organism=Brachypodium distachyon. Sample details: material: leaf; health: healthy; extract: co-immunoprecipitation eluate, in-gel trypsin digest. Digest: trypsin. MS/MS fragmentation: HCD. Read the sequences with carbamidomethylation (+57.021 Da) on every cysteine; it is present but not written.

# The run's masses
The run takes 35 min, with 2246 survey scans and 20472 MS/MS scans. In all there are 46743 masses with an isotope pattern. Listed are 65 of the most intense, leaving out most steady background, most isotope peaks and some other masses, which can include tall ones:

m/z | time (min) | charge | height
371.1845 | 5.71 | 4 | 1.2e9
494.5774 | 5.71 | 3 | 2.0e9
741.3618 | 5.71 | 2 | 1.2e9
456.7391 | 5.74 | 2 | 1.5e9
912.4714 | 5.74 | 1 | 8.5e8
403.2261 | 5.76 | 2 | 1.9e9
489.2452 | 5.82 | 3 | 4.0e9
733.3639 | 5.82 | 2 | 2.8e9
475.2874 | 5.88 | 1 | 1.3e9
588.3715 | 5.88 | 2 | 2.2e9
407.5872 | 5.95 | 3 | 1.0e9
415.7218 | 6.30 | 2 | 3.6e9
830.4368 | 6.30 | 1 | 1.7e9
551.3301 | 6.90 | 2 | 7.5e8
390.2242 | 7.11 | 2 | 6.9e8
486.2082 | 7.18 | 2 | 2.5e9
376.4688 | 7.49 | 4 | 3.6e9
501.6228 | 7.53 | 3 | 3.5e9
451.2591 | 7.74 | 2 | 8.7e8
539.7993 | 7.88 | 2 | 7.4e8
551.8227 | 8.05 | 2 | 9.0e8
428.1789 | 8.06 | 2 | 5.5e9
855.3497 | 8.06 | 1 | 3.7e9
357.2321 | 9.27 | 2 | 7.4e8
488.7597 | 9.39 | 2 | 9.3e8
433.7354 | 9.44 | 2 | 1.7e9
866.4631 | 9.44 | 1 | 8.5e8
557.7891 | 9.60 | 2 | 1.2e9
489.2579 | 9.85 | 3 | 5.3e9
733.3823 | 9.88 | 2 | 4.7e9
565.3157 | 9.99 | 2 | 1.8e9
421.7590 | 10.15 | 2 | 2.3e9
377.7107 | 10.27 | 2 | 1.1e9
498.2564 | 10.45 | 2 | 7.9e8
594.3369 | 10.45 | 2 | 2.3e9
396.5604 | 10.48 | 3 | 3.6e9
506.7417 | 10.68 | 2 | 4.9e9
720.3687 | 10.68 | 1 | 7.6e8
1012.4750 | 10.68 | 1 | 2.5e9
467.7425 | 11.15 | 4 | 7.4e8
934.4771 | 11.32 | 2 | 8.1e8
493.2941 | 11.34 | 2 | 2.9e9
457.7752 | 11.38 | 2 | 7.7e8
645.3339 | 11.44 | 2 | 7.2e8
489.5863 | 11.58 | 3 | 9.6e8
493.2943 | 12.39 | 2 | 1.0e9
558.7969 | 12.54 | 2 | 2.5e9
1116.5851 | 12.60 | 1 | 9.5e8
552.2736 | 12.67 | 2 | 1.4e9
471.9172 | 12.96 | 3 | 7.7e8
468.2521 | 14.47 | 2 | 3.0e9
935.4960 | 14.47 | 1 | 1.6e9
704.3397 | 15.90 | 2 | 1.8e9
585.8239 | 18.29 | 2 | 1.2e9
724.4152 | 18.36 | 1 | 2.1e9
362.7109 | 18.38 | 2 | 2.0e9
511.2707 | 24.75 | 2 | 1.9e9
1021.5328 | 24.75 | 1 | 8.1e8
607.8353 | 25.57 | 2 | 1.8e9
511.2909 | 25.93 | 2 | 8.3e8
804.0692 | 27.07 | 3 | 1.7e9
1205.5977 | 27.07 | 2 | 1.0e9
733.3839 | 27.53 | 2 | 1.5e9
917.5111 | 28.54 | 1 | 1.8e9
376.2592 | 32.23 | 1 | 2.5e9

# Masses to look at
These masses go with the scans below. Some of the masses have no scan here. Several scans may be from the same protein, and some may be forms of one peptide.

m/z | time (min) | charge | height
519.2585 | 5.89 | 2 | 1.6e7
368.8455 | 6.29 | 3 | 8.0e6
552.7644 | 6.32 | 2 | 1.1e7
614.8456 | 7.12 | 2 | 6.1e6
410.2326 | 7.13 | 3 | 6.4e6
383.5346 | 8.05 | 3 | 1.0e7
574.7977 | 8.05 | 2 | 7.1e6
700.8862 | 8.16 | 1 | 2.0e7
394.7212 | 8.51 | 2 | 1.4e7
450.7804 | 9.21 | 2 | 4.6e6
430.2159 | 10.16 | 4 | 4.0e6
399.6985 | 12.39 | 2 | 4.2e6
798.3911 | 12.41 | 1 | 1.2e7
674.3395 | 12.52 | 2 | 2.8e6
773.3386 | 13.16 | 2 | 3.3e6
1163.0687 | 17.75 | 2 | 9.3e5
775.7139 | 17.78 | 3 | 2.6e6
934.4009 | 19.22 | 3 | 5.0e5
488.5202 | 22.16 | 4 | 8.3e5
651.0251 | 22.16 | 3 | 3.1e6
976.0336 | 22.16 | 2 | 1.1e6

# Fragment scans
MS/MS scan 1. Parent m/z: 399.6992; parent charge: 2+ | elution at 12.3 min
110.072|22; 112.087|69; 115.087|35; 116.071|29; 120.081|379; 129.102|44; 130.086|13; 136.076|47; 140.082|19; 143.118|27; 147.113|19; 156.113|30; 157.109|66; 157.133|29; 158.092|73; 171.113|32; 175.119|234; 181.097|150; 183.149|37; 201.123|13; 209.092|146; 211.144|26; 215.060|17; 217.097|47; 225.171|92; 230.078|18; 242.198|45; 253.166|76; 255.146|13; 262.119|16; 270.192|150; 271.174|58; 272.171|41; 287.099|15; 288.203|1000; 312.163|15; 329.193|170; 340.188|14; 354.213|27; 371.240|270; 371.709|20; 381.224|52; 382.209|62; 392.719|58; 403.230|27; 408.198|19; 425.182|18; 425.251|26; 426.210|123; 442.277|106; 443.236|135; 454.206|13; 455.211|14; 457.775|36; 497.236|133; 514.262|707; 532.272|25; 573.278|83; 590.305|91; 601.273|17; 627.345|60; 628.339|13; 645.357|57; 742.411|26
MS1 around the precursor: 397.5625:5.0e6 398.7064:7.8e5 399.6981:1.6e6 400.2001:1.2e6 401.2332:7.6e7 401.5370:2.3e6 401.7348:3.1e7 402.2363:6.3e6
Matched peaks: 175.119 (y1 +R), 272.171 (y2 +P), 329.193 (y3 +G), 443.236 (y4 +N), 590.305 (y5 +F), 209.092 (b2 +(-17.03)-QP), 157.109 (y1-H2O), 158.092 (y1-NH3), 255.146 (y2-NH3), 312.163 (y3-NH3), 426.210 (y4-NH3), 573.278 (y5-NH3), 181.097 (a2), 112.087 (imm(R-NH3)), 120.081 (imm(F))
Candidates, best first:
- (-17.03)-QPFNGPR: 99%
Source protein: 40S ribosomal protein S17 (LOC100846322, I1I4T0)

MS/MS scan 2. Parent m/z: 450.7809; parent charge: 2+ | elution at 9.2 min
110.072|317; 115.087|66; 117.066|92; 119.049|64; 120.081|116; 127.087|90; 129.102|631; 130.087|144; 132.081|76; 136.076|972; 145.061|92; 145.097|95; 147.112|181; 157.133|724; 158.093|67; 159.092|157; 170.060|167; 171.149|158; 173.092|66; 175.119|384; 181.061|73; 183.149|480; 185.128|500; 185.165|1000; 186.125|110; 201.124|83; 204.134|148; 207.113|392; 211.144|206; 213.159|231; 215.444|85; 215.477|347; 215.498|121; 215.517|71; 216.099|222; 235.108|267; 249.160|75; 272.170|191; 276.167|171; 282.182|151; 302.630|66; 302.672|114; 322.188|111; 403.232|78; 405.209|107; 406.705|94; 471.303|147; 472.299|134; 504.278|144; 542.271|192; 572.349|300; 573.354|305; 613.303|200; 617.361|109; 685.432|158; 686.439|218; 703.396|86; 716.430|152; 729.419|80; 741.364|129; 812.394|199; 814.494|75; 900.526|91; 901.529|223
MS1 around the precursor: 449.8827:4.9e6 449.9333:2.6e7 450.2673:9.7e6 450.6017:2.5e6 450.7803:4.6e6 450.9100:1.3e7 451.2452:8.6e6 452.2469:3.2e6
Matched peaks: 147.112 (y1 +K), 204.134 (y2 +G), 403.232 (y5 +GAA), 504.278 (y6 +T), 617.361 (y7 +L), 716.430 (y8 +V), 185.128 (b2 +AI), 129.102 (y1-H2O), 130.087 (y1-NH3), 186.125 (y2-H2O), 157.133 (a2)
Candidates, best first:
- AIVLTGAAGK: 99%
Source protein: Uncharacterized protein (LOC100827794, I1HZH4)
Probable second peptide in the scan: VIYASQLTAKPR [z=3] - 175.119 (y1), 213.159 (b2), 272.170 (y2), 471.303 (y4), 572.349 (y5), 685.432 (y6), 900.526 (y8)

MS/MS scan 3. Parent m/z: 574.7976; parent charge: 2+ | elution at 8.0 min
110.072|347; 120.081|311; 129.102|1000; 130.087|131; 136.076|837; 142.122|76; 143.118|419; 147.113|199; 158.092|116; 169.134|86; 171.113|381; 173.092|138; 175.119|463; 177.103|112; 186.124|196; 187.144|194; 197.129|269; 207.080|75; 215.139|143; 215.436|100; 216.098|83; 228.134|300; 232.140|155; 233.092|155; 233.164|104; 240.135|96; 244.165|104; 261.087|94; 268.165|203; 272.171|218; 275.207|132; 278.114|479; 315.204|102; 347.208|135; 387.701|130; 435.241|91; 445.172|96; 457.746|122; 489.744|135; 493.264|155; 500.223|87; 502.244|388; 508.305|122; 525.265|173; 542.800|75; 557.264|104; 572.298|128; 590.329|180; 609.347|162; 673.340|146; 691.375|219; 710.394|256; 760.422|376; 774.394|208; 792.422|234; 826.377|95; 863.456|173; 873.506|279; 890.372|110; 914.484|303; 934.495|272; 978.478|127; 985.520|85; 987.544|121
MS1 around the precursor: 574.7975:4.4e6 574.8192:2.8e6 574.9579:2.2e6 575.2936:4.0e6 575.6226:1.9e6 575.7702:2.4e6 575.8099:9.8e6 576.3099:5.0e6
Matched peaks: 175.119 (y1 +R), 435.241 (y3 +LM(+15.99)), 572.298 (y4 +H), 673.340 (y5 +T), 774.394 (y6 +T), 387.701 (y6++), 978.478 (y8 +GF), 489.744 (y8++), 525.265 (y9++ +A), 171.113 (b2 +VA), 228.134 (b3 +G), 158.092 (y1-NH3), 609.347 (y5-CH4SO), 710.394 (y6-CH4SO), 914.484 (y8-CH4SO), 457.746 (y8-CH4SO++), 985.520 (y9-CH4SO), 493.264 (y9-CH4SO++), 143.118 (a2), 542.800 (parent-CH4SO++), 110.072 (imm(H)), 120.081 (imm(F))
Candidates, best first:
- VAGFTTHLM(+15.99)R: 99%
Source protein: 40S ribosomal protein S17 (LOC100846322, I1I4T0)

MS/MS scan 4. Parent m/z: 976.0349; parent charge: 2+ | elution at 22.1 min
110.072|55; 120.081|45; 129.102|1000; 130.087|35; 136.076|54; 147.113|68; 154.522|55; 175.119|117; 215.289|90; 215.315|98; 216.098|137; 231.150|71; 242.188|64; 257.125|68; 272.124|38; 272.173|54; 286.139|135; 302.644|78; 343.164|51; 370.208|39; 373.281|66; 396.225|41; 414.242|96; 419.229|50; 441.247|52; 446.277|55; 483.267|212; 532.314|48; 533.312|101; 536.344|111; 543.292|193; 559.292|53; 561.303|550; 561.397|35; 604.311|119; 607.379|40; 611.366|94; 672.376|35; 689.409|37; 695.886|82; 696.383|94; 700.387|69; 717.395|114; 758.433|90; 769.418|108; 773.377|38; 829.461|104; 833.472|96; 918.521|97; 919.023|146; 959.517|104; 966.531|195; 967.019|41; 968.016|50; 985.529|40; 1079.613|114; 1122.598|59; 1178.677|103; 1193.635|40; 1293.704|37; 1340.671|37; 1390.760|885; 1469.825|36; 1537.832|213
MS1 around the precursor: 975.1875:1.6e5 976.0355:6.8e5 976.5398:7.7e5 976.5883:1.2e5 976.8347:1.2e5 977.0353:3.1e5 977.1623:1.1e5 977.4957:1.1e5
Matched peaks: 175.119 (y1 +R), 272.173 (y2 +P), 483.267 (y4 +PN), 611.366 (y5 +K), 758.433 (y6 +F), 829.461 (y7 +A), 966.531 (y8 +H), 1079.613 (y9 +I), 1178.677 (y10 +V), 1293.704 (y11 +D), 1390.760 (y12 +P), 695.886 (y12++), 1537.832 (y13 +F), 769.418 (y13++), 833.472 (y14++ +K), 918.521 (y16++ +GI), 286.139 (b3 +DGI), 414.242 (b4 +K), 561.303 (b5 +F), 773.377 (b7 +PD), 985.529 (b9 +VI), 1122.598 (b10 +H), 1193.635 (b11 +A), 396.225 (b4-H2O), 543.292 (b5-H2O), 533.312 (a5), 967.019 (parent-H2O++), 242.188 (IK internal), 446.277 (GIKF internal), 110.072 (imm(H)), 120.081 (imm(F)), 696.383 (y12++ 13C), 919.023 (y16++ 13C)
Candidates, best first:
- DGIKFPDVIHAFKPNPR: 99%
Source protein: Catalase (LOC100846426, I1HWC4)

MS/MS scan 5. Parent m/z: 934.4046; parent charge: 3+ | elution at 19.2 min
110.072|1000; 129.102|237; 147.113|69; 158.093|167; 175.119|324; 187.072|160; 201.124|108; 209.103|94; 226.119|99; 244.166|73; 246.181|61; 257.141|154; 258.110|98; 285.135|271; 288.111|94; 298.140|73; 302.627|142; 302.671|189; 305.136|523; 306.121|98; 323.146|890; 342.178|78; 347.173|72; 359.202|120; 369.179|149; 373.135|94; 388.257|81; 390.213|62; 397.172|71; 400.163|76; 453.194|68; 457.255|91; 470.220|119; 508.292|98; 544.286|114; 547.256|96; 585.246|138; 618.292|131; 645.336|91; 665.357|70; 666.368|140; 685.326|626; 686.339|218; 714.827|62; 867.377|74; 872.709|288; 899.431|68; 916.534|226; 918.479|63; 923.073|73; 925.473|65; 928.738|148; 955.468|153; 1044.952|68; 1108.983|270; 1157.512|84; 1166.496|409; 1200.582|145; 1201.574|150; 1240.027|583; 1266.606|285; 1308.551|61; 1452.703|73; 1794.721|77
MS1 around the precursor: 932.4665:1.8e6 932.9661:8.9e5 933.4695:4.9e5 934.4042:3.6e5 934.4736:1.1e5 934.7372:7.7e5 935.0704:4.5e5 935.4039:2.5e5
Matched peaks: 175.119 (y1 +R), 359.202 (y3 +PS), 685.326 (y5 +YY), 899.431 (y7 +VD), 1157.512 (y9 +EE), 714.827 (y11++ +RD), 1044.952 (y16++), 1108.983 (y18++ +GA), 1166.496 (y19++ +D), 1240.027 (y20++ +F), 1308.551 (y21++ +H), 872.709 (y21+++), 323.146 (b3 +NAH), 470.220 (b4 +F), 585.246 (b5 +D), 342.178 (y3-NH3), 305.136 (b3-H2O), 306.121 (b3-NH3), 453.194 (b4-NH3), 158.093 (a2), 928.738 (parent-NH3+++), 209.103 (AH internal), 257.141 (HF-CO internal), 285.135 (HF internal), 400.163 (HFD internal), 110.072 (imm(H))
Candidates, best first:
- NAHFDGAMNFMHRDEEVDYYPSR: 99%
Source protein: Catalase (LOC100846426, I1HWC4)

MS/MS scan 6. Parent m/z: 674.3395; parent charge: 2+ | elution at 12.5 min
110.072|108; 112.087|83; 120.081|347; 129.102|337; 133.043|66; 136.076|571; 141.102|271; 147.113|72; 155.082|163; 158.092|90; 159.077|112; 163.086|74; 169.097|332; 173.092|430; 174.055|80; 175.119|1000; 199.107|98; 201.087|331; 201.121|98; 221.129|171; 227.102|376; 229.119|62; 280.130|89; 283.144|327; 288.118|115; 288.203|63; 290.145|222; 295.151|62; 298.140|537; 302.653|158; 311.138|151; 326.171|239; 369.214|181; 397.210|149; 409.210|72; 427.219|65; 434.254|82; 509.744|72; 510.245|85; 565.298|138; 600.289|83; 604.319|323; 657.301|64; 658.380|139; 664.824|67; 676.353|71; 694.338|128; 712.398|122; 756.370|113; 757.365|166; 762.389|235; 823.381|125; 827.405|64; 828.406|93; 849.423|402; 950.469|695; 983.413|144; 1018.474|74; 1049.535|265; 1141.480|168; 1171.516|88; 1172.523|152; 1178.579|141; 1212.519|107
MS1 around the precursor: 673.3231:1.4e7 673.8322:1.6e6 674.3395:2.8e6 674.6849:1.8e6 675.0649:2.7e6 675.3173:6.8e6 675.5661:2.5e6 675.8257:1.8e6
Matched peaks: 175.119 (y1 +R), 604.319 (y6), 762.389 (y8 +SA), 849.423 (y9 +S), 950.469 (y10 +T), 1049.535 (y11 +V), 1178.579 (y12 +E), 169.097 (b2 +AP), 298.140 (b3 +E), 397.210 (b4 +V), 158.092 (y1-NH3), 280.130 (b3-H2O), 141.102 (a2), 369.214 (a4), 159.077 (SA internal), 199.107 (PE-CO internal), 201.121 (VT internal), 227.102 (PE internal), 229.119 (EV internal), 326.171 (PEV internal), 427.219 (PEVT internal), 112.087 (imm(R-NH3)), 120.081 (imm(F))
Candidates, best first:
- APEVTSSAPAFGGR picked at isotope +1: 99%
Source protein: 40S ribosomal protein S17 (LOC100846322, I1I4T0)

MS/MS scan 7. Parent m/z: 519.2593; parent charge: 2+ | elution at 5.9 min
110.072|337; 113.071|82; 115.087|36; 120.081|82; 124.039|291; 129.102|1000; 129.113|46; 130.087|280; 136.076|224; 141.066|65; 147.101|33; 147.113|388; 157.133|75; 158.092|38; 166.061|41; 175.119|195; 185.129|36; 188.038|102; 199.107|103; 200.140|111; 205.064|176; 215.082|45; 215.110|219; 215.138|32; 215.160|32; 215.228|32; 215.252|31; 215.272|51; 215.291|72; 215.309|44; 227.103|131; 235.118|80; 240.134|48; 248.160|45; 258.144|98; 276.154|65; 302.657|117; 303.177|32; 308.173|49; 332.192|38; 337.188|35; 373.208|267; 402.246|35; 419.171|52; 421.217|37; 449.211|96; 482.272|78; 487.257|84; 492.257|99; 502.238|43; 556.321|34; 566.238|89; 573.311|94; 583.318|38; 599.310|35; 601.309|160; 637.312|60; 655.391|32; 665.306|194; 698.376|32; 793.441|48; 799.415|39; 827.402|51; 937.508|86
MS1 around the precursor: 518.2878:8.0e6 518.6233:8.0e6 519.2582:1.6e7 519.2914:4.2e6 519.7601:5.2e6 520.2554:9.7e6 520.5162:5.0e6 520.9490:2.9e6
Matched peaks: 147.113 (y1 +K), 276.154 (y2 +E), 373.208 (y3 +P), 419.171 (b3 +RM(+15.99)D), 566.238 (b4 +F), 665.306 (b5 +V), 129.102 (y1-H2O), 130.087 (y1-NH3), 258.144 (y2-H2O), 502.238 (b4-CH4SO), 601.309 (b5-CH4SO), 827.402 (b7-CH4SO), 129.113 (a1), 637.312 (a5), 487.257 (parent-CH4SO++), 120.081 (imm(F))
Candidates, best first:
- RM(+15.99)DFVPEK: 98%
Source protein: 40S ribosomal protein S17 (LOC100846322, I1I4T0)

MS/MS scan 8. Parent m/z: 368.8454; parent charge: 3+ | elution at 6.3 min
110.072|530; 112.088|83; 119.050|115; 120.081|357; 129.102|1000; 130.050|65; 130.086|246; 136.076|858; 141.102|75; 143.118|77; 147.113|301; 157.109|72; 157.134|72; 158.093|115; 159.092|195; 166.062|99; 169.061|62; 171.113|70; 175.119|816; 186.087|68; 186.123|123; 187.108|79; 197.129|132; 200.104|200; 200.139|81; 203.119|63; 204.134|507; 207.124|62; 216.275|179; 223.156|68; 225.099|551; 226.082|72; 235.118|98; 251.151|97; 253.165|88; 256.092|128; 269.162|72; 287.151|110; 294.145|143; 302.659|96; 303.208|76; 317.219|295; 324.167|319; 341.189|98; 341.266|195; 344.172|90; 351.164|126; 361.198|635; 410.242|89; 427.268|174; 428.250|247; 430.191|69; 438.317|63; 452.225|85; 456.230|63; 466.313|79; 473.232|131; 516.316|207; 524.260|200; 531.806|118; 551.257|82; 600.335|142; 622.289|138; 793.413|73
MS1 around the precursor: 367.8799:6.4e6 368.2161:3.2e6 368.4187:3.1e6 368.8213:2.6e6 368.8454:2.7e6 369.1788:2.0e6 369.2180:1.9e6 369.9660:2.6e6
Matched peaks: 175.119 (y1 +R), 361.198 (y2 +W), 524.260 (y3 +Y), 225.099 (b2 +SH), 324.167 (b3 +V), 452.225 (b4 +Q), 157.109 (y1-H2O), 158.093 (y1-NH3), 344.172 (y2-NH3), 110.072 (imm(H)), 112.088 (imm(R-NH3)), 136.076 (imm(Y)), 159.092 (imm(W))
Candidates, best first:
- SHVQEYWR: 99%
Source protein: Catalase (LOC100846426, I1HWC4)

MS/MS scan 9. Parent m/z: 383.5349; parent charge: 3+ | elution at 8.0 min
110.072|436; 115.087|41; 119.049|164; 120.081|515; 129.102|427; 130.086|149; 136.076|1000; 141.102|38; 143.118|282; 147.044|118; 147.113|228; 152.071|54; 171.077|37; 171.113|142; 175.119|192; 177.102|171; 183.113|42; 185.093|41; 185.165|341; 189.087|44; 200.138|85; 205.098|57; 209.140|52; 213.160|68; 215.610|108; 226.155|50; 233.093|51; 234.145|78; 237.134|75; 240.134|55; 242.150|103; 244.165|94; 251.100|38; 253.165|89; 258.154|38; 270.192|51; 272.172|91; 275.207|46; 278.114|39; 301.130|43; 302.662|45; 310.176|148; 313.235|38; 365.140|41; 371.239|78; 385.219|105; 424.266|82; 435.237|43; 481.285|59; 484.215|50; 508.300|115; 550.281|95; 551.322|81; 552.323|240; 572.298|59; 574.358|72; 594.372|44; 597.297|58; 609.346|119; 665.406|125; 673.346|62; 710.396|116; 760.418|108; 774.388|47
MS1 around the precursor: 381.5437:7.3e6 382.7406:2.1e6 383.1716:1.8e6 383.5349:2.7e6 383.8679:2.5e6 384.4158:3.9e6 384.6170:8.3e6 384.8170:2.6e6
Same neutral mass as scan 3, at another charge and at about the same time. Recurring here: that scan's b2, y1, y3, y4, y5 and y6.
Matched peaks: 175.119 (y1 +R), 435.237 (y3 +LM(+15.99)), 572.298 (y4 +H), 673.346 (y5 +T), 774.388 (y6 +T), 171.113 (b2 +VA), 258.154 (y2-CH4SO), 371.239 (y3-CH4SO), 508.300 (y4-CH4SO), 609.346 (y5-CH4SO), 710.396 (y6-CH4SO), 143.118 (a2), 200.138 (a3), 110.072 (imm(H)), 120.081 (imm(F))
Candidates, best first:
- VAGFTTHLM(+15.99)R: 99%
Source protein: 40S ribosomal protein S17 (LOC100846322, I1I4T0)

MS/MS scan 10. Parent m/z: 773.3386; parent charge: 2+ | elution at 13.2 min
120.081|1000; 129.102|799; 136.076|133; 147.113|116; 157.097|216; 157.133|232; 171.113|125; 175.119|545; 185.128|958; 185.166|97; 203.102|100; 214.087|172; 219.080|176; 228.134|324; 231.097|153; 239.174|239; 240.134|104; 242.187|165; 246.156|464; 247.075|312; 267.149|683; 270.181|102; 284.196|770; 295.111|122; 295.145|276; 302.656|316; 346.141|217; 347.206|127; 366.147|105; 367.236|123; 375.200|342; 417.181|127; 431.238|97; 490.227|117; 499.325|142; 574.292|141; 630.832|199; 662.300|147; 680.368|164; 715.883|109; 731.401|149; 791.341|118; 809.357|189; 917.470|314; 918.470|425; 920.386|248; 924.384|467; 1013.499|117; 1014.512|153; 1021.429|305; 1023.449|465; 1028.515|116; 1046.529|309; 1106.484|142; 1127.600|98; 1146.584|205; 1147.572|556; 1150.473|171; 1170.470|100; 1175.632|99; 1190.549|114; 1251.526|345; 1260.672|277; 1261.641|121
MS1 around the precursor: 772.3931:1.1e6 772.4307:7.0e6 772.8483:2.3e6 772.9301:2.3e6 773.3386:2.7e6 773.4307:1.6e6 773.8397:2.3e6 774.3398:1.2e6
Matched peaks: 175.119 (y1 +R), 662.300 (y5), 791.341 (y6 +E), 920.386 (y7 +E), 1021.429 (y8 +T), 1150.473 (y9 +E), 1251.526 (y10 +T), 295.145 (b2 +FF), 267.149 (a2), 120.081 (imm(F))
Candidates, best first:
- FFTETEENNQMR: 99%
Source protein: Serine/threonine-protein phosphatase (LOC100823467, I1HQK2)

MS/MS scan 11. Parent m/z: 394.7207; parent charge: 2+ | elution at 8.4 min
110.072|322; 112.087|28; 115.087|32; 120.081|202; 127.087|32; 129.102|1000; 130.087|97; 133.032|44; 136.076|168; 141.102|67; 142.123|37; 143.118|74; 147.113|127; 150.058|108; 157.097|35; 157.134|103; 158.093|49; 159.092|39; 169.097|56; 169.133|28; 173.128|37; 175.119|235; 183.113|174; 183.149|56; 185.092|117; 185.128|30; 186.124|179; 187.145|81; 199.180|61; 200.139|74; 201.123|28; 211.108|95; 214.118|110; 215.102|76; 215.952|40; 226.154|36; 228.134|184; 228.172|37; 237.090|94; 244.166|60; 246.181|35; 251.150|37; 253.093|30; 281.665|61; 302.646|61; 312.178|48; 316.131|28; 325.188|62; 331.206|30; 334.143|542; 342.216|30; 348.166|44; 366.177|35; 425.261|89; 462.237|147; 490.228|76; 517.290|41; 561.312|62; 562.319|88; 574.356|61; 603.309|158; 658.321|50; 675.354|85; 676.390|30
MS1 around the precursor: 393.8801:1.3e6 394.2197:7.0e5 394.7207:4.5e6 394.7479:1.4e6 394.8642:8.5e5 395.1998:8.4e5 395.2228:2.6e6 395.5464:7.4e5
Matched peaks: 150.058 (y1 +M), 237.090 (y2 +S), 334.143 (y3 +P), 462.237 (y4 +K), 561.312 (y5 +V), 675.354 (y6 +N), 228.134 (b2 +LN), 316.131 (y3-H2O), 658.321 (y6-NH3), 211.108 (b2-NH3), 200.139 (a2), 342.216 (NVK internal)
Candidates, best first:
- LNVKPSM: 99%
Source protein: Catalase (LOC100846426, I1HWC4)

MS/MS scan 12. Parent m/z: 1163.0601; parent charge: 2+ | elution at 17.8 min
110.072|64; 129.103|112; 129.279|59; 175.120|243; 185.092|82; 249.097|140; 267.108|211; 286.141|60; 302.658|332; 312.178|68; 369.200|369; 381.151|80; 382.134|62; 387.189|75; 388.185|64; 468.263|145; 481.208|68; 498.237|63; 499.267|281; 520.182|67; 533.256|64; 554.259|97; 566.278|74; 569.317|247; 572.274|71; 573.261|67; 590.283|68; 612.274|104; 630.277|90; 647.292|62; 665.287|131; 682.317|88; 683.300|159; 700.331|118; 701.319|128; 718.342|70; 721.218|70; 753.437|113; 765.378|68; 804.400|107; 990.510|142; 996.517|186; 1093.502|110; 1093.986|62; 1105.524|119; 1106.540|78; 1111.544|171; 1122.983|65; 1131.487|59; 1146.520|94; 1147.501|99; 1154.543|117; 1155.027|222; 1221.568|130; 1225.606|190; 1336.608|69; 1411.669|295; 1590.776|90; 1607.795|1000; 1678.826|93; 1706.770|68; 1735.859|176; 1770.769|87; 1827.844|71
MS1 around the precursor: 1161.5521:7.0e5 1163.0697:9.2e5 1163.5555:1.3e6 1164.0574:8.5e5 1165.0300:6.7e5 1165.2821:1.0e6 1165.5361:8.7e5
Matched peaks: 175.120 (y1 +R), 312.178 (y2 +H), 369.200 (y3 +G), 468.263 (y4 +V), 569.317 (y5 +T), 753.437 (y7 +AL), 996.517 (y9 +NE), 1111.544 (y10 +D), 1225.606 (y11 +N), 1411.669 (y12 +W), 1607.795 (y14 +PV), 804.400 (y14++), 1678.826 (y15 +A), 1735.859 (y16 +G), 590.283 (b6), 647.292 (b7 +G), 718.342 (b8 +A), 1590.776 (y14-NH3), 185.092 (b2-H2O), 286.141 (b3-H2O), 387.189 (b4-H2O), 572.274 (b6-H2O), 573.261 (b6-NH3), 630.277 (b7-NH3), 700.331 (b8-H2O), 701.319 (b8-NH3), 1154.543 (parent-NH3++), 388.185 (TTNA internal), 612.274 (PVWND internal), 110.072 (imm(H))
Candidates, best first:
- TTTTNAGAPVWNDNEALTVGHR: 90%
Source protein: Catalase (LOC100846426, I1HWC4)

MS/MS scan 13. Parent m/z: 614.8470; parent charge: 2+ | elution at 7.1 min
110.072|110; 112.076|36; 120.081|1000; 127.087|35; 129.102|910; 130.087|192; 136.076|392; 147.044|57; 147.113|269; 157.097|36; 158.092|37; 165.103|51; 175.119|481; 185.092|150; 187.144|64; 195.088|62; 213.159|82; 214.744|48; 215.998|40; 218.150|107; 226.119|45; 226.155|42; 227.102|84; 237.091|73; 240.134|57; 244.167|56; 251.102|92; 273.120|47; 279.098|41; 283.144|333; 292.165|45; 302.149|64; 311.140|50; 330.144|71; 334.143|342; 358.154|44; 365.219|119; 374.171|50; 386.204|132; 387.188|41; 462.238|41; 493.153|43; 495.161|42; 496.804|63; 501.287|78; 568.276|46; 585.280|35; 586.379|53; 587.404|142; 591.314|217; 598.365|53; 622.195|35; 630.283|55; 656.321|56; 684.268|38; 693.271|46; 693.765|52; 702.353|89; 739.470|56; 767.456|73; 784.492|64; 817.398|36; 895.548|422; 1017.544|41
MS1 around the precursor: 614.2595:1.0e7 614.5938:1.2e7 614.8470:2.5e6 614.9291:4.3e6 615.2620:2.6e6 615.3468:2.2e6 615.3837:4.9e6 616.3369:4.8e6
Against scan 11, the neutral mass is about 440.25 Da heavier. Recurring here: scan 11's y2, y3 and y4.
Matched peaks: 237.091 (y2 +SM), 334.143 (y3 +P), 462.238 (y4 +K), 767.456 (b7), 895.548 (b8 +K), 496.804 (b9++ +P), 386.204 (y7-NH3++)
Candidates, best first:
- VANRLNVKPSM: 90%
Source protein: Catalase (LOC100846426, I1HWC4)

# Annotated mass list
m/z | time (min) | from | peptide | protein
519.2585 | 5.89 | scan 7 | RM(+15.99)DFVPEK | 40S ribosomal protein S17 (I1I4T0)
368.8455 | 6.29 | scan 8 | SHVQEYWR | Catalase (I1HWC4)
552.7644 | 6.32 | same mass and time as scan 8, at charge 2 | SHVQEYWR | Catalase (I1HWC4)
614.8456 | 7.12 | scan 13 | VANRLNVKPSM | Catalase (I1HWC4)
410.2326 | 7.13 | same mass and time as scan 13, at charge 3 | VANRLNVKPSM | Catalase (I1HWC4)
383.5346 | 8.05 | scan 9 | VAGFTTHLM(+15.99)R | 40S ribosomal protein S17 (I1I4T0)
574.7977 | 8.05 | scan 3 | VAGFTTHLM(+15.99)R | 40S ribosomal protein S17 (I1I4T0)
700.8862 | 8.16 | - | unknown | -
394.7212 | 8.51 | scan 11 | LNVKPSM | Catalase (I1HWC4)
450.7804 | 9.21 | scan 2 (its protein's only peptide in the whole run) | AIVLTGAAGK | Uncharacterized protein (I1HZH4) (rests on one peptide)
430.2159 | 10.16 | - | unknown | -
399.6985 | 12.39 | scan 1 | (-17.03)-QPFNGPR | 40S ribosomal protein S17 (I1I4T0)
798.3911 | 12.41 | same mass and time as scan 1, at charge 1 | (-17.03)-QPFNGPR | 40S ribosomal protein S17 (I1I4T0)
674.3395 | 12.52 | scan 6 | APEVTSSAPAFGGR picked at isotope +1 | 40S ribosomal protein S17 (I1I4T0)
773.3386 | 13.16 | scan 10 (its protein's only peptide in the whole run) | FFTETEENNQMR | Serine/threonine-protein phosphatase (I1HQK2) (rests on one peptide)
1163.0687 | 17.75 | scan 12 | TTTTNAGAPVWNDNEALTVGHR | Catalase (I1HWC4)
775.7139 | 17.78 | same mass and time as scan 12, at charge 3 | TTTTNAGAPVWNDNEALTVGHR | Catalase (I1HWC4)
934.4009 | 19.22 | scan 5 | NAHFDGAMNFMHRDEEVDYYPSR | Catalase (I1HWC4)
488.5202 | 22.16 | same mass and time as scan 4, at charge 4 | DGIKFPDVIHAFKPNPR | Catalase (I1HWC4)
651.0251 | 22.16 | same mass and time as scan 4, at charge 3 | DGIKFPDVIHAFKPNPR | Catalase (I1HWC4)
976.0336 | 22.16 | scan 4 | DGIKFPDVIHAFKPNPR | Catalase (I1HWC4)

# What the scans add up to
- Scans 1, 3, 6, 7 and 9: 4 peptides of 40S ribosomal protein S17 (LOC100846322, I1I4T0). These scans cover residues 50-59, 81-88 and 120-140 of its 145 residues.
- Scans 4, 5, 8, 11, 12 and 13: 6 peptides of Catalase (LOC100846426, I1HWC4). These scans cover residues 16-37, 147-171, 374-396 and 486-496 of its 496 residues.